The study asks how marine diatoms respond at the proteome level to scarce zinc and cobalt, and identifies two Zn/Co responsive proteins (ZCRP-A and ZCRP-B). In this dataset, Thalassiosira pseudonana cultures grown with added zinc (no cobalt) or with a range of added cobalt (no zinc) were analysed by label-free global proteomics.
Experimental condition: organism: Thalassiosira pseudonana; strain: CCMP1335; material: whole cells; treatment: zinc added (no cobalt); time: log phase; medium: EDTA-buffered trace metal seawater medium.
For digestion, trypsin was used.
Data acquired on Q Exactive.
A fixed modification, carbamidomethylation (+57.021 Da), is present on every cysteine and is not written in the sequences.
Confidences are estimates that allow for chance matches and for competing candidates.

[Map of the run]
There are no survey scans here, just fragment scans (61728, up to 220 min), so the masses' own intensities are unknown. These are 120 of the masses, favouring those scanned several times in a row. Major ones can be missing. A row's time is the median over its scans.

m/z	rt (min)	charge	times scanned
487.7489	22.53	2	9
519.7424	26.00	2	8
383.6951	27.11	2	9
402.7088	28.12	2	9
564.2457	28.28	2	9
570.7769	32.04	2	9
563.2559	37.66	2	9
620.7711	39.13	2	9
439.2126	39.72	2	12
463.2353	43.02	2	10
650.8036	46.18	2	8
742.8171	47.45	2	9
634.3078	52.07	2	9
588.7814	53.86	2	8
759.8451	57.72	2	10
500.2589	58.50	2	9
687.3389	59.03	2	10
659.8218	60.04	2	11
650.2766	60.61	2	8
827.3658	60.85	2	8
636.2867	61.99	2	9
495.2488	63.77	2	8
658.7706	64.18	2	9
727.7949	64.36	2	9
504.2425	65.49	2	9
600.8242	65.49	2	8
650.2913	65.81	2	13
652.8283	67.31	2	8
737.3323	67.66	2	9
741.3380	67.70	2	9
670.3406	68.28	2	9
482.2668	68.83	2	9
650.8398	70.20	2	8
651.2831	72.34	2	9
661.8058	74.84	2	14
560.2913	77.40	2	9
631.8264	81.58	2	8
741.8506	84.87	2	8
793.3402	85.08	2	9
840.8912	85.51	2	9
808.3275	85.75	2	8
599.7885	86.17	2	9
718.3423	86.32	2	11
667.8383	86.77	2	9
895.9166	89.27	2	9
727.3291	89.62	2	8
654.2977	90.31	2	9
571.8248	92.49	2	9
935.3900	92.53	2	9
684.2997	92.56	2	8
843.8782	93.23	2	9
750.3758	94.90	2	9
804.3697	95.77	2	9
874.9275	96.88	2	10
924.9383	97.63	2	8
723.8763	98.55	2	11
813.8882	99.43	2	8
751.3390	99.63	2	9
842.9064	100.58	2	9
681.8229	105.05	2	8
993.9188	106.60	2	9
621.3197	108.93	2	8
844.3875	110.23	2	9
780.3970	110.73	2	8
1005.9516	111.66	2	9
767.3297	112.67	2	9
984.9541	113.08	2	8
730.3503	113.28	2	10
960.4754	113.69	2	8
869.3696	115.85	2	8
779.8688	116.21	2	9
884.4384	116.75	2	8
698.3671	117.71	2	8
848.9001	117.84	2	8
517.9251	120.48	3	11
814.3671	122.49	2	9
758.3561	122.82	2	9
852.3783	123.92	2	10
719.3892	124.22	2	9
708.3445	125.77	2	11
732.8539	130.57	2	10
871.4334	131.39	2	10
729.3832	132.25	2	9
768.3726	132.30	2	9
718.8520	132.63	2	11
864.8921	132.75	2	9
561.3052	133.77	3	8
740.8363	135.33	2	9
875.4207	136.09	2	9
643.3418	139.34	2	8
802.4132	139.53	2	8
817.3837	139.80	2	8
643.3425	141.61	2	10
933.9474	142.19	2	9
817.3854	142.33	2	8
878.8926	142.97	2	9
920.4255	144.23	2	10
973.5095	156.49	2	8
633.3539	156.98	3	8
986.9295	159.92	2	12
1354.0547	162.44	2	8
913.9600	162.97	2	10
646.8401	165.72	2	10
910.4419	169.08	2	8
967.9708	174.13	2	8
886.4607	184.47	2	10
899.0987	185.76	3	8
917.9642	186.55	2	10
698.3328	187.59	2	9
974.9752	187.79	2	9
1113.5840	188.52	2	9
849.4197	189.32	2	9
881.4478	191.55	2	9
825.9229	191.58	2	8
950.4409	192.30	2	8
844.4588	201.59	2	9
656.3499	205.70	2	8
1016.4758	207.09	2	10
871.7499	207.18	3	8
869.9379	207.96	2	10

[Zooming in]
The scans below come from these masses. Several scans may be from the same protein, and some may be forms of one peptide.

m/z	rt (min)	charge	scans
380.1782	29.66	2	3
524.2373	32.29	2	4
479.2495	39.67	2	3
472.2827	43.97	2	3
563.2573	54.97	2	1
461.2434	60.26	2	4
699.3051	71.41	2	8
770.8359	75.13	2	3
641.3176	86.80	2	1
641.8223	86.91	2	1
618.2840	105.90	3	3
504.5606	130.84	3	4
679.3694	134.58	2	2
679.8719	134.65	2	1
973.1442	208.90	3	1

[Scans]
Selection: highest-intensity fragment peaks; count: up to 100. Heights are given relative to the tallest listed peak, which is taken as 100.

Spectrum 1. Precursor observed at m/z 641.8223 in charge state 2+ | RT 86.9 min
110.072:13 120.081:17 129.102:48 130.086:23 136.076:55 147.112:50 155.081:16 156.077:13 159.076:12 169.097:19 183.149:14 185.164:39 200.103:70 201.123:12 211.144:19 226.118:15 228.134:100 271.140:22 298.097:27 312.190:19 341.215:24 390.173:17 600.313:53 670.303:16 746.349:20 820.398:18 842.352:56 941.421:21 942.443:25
ID: GGILVGDASDYSK isolated at M+1
Certainty: very likely, 90%
Competing matches: none
Fragment matches:
y1-H2O 129.102
y1-NH3 130.086
imm Y 136.076
y1 147.112
int(AS) 159.076
b3 228.134
b4 341.215
y6 670.303
y8 842.352
y9 941.421

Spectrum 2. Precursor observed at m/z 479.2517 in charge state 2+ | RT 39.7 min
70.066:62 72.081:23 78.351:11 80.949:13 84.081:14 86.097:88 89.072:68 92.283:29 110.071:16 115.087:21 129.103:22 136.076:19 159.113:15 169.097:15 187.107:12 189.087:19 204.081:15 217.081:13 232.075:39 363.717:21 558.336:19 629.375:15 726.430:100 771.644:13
ID: ACPAAIAQR
Certainty: likely, 65%
Competing matches: none
Fragment matches:
imm P 70.066
imm L/I 86.097
int(PA) 169.097
a2 204.081
b2 232.075
y7++ 363.717
y5 558.336
y6 629.375
y7 726.430

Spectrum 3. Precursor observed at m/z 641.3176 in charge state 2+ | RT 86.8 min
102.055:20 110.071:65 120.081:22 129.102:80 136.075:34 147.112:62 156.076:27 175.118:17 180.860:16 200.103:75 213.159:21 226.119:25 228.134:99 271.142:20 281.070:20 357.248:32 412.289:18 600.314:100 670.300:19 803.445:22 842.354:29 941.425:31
ID: GGILVGDASDYSK
Certainty: very likely, 90%
Competing matches: none
Fragment matches:
y1-H2O 129.102
imm Y 136.075
y1 147.112
b3 228.134
y6 670.300
y8 842.354
y9 941.425

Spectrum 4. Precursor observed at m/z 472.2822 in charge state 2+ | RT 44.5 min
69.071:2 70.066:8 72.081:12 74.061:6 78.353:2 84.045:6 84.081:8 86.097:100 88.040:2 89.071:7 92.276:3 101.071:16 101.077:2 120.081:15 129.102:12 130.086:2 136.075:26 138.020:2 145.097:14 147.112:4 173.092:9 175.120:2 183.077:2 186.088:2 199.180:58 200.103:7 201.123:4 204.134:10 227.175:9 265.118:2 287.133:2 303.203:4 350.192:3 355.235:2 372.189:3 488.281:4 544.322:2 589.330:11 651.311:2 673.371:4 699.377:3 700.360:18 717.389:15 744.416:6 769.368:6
ID: LIQTGQVGK
Certainty: very likely, 90%
Competing matches: none
Fragment matches:
imm V 72.081
imm T 74.061
imm Q-NH3 84.045
imm K-NH3 84.081
imm L/I 86.097
imm Q 101.071
y1-H2O 129.102
y1-NH3 130.086
y1 147.112
int(GQ) 186.088
a2 199.180
y2 204.134
b2 227.175
int(QTG) 287.133
y3 303.203
y7-H2O++ 350.192
b3 355.235
y5 488.281
y6 589.330
y7-H2O 699.377
y7-NH3 700.360
y7 717.389

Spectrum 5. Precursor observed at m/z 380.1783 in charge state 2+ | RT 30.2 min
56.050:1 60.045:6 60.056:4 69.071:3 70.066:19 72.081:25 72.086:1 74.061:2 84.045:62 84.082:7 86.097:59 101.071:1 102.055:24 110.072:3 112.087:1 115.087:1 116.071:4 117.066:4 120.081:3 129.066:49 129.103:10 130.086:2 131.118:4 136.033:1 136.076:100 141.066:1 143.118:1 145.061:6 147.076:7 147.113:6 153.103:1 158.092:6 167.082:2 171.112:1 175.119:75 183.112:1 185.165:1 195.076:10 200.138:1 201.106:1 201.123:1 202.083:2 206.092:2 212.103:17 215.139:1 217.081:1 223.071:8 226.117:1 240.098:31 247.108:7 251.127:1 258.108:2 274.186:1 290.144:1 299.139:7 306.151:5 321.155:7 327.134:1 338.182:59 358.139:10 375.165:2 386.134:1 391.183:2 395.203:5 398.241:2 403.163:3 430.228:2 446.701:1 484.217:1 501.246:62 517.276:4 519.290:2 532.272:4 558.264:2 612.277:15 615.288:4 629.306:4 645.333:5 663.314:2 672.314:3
ID: SGGYGYR
Certainty: likely, 80%
Competing matches: none
Fragment matches:
a1 60.045
imm R-NH3 112.087
a2 117.066
imm Y 136.076
b2 145.061
y1-NH3 158.092
y1 175.119
b3 202.083
y2-NH3 321.155
y2 338.182
y3 395.203
y4 558.264
y5 615.288
y6 672.314

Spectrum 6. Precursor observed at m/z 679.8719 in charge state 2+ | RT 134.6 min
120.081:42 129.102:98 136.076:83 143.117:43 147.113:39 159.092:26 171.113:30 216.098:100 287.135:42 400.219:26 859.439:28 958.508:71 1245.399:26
ID: NTALVALQDAVDK isolated at M+1
Certainty: very likely, 90%
Competing matches: none
Fragment matches:
y1-H2O 129.102
int(VA-CO) 143.117
y1 147.113
int(VA) 171.113
b2 216.098
b3 287.135
b4 400.219

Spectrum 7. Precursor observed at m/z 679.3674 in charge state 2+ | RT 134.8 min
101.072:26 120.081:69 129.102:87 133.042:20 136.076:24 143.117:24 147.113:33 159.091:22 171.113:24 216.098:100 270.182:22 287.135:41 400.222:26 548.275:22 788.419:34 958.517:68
ID: NTALVALQDAVDK
Certainty: very likely, 90%
Competing matches: none
Fragment matches:
imm Q 101.072
y1-H2O 129.102
int(VA-CO) 143.117
y1 147.113
int(VA) 171.113
b2 216.098
b3 287.135
b4 400.222
y7 788.419
y9 958.517

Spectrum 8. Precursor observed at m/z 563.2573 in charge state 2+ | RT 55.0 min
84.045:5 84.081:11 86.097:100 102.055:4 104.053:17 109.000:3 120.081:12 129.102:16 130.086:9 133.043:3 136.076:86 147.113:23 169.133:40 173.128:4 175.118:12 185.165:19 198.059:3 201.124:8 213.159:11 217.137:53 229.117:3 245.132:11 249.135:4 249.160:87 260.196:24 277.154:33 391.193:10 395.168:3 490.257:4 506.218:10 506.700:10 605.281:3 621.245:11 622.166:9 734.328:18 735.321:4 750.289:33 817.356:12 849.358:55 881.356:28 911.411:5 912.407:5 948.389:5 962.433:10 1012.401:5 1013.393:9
ID: YLVEDDSER
Certainty: near certain, 99%
Competing matches: none
Fragment matches:
imm E-H2O 84.045
imm L/I 86.097
imm E 102.055
imm Y 136.076
y1 175.118
int(LV-CO) 185.165
int(VE-CO) 201.124
int(LV) 213.159
int(VE) 229.117
a2 249.160
b2 277.154
y3 391.193
y4 506.218
y5 621.245
b6 735.321
y6 750.289
y7 849.358
y8 962.433

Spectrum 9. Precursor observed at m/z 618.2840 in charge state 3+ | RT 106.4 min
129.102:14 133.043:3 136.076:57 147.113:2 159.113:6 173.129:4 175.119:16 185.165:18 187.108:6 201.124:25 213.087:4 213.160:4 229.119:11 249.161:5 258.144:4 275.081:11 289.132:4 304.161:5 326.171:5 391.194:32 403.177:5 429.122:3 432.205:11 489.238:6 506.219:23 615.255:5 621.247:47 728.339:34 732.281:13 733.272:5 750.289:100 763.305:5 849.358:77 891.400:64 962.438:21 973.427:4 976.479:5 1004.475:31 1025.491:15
Compared with scan 8, this peptide measures about 727.33 Da heavier. Recurring here: scan 8's y1, y3, y4, y5, y6, y7 and y8.
ID: GGCKPDLYLVEDDSER
Certainty: near certain, 99%
Competing matches: none
Fragment matches:
imm C(cam) 133.043
imm Y 136.076
y1 175.119
int(LV-CO) 185.165
int(DL-CO) 201.124
int(PD) 213.087
int(LV) 213.160
int(DL) 229.119
b3 275.081
int(CK) 289.132
y2 304.161
int(PDL) 326.171
y3 391.194
b4 403.177
int(PDLY) 489.238
y4 506.219
b6 615.255
y5 621.247
b7 728.339
y6-H2O 732.281
y6 750.289
y7 849.358
b8 891.400
y8 962.438

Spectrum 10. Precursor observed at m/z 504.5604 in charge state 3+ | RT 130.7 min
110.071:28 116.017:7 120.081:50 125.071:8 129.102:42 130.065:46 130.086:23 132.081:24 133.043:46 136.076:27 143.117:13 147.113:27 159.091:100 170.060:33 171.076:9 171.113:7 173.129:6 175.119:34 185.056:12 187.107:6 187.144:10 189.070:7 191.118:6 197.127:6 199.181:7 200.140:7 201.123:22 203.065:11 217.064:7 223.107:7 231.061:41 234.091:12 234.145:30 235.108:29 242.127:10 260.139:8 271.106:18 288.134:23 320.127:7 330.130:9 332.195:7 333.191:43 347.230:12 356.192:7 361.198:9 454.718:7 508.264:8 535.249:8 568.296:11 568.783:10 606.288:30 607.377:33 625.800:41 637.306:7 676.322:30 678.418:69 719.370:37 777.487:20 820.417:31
ID: CTDNLRDEFWR
Certainty: near certain, 99%
Competing matches: none
Fragment matches:
imm F 120.081
a1 133.043
imm W 159.091
y1 175.119
a2 234.091
y2 361.198
y6++ 454.718
y3 508.264
y8++ 568.296
y9++ 625.800
y4 637.306
y10++ 676.322

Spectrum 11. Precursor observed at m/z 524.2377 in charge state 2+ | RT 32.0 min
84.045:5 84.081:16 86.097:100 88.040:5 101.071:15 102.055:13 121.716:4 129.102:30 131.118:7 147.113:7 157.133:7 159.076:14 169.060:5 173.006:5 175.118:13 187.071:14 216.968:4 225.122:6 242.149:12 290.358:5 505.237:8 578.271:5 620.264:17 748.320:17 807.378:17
ID: DALQDTNDR
Certainty: very likely, 95%
Competing matches: none
Fragment matches:
imm Q-NH3 84.045
imm L/I 86.097
a1 88.040
imm Q 101.071
a2 159.076
b2-H2O 169.060
y1 175.118
b2 187.071
int(LQ) 242.149
y4 505.237
y5 620.264
y6 748.320

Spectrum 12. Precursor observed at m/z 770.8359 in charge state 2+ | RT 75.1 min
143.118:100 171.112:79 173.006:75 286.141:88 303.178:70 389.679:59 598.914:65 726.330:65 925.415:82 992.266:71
ID: AVDSQDAQEYMGAR
Certainty: very likely, 90%
Competing matches: none
Fragment matches:
a2 143.118
b2 171.112
b3 286.141
y3 303.178
y6 726.330
y8 925.415

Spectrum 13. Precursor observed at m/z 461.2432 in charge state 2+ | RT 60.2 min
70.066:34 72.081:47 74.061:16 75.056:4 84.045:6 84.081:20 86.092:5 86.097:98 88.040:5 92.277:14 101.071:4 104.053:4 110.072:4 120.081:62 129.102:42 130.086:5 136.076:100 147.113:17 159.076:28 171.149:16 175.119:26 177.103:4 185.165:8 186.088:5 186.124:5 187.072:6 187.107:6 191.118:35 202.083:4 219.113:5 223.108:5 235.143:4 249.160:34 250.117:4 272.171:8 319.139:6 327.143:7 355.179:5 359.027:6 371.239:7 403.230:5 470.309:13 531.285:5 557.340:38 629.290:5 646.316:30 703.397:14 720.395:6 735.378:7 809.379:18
ID: GGSYSVVPR
Certainty: near certain, 99%
Competing matches: none
Fragment matches:
imm P 70.066
imm V 72.081
imm Y 136.076
y1 175.119
b3 202.083
y2 272.171
y3 371.239
y4 470.309
y5 557.340
y6 720.395

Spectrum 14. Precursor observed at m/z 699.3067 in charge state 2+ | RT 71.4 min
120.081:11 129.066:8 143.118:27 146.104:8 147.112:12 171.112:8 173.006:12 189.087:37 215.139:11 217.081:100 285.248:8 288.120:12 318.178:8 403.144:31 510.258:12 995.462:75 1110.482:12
ID: TDADPSSVDSFEK
Certainty: very likely, 90%
Competing matches: none
Fragment matches:
imm F 120.081
y1 147.112
a2 189.087
b2 217.081
b3 288.120
b4 403.144
y4 510.258
y9 995.462
y10 1110.482

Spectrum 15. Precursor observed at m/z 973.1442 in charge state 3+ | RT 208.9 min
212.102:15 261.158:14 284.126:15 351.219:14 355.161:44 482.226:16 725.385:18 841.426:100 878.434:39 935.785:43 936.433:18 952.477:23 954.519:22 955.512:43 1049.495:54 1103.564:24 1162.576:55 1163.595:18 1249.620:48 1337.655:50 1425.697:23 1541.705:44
ID: no confident match

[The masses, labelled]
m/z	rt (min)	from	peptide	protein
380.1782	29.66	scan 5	SGGYGYR (uncertain)	Uncharacterized protein (B8CBZ7), if the peptide is right
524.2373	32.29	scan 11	DALQDTNDR	NADPH nitrite reductase (B8BTJ8)
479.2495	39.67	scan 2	ACPAAIAQR (uncertain)	Uncharacterized protein (B8BS77), if the peptide is right
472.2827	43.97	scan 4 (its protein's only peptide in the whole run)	LIQTGQVGK	Sulfotransferase domain-containing protein (B8BX85) (rests on one peptide)
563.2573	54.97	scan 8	YLVEDDSER	Uncharacterized protein (B8CBZ7)
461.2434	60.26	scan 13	GGSYSVVPR	NADPH nitrite reductase (B8BTJ8)
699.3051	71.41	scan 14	TDADPSSVDSFEK	NADPH nitrite reductase (B8BTJ8)
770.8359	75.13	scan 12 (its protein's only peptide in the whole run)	AVDSQDAQEYMGAR	peptidylprolyl isomerase (B8CCH5) (rests on one peptide)
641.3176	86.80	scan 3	GGILVGDASDYSK	NADPH nitrite reductase (B8BTJ8)
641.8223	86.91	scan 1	GGILVGDASDYSK isolated at M+1	NADPH nitrite reductase (B8BTJ8)
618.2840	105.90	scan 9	GGCKPDLYLVEDDSER	Uncharacterized protein (B8CBZ7)
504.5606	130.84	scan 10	CTDNLRDEFWR	Uncharacterized protein (B8CBZ7)
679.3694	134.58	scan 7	NTALVALQDAVDK	Uncharacterized protein (B8BS77)
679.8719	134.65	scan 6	NTALVALQDAVDK isolated at M+1	Uncharacterized protein (B8BS77)
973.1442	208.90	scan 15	unlabelled	-

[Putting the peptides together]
- Scans 1, 3, 11, 13 and 14: 4 peptides of NADPH nitrite reductase (NIR_1, B8BTJ8, Thalassiosira pseudonana). These scans cover residues 388-400, 523-535, 571-579 and 587-595 of its 1006 residues.
- Scans 8, 9 and 10: 3 peptides of Uncharacterized protein (THAPSDRAFT_24761, B8CBZ7, Thalassiosira pseudonana). These scans cover residues 58-73 and 78-88 of its 189 residues. Scan 5 may belong here too.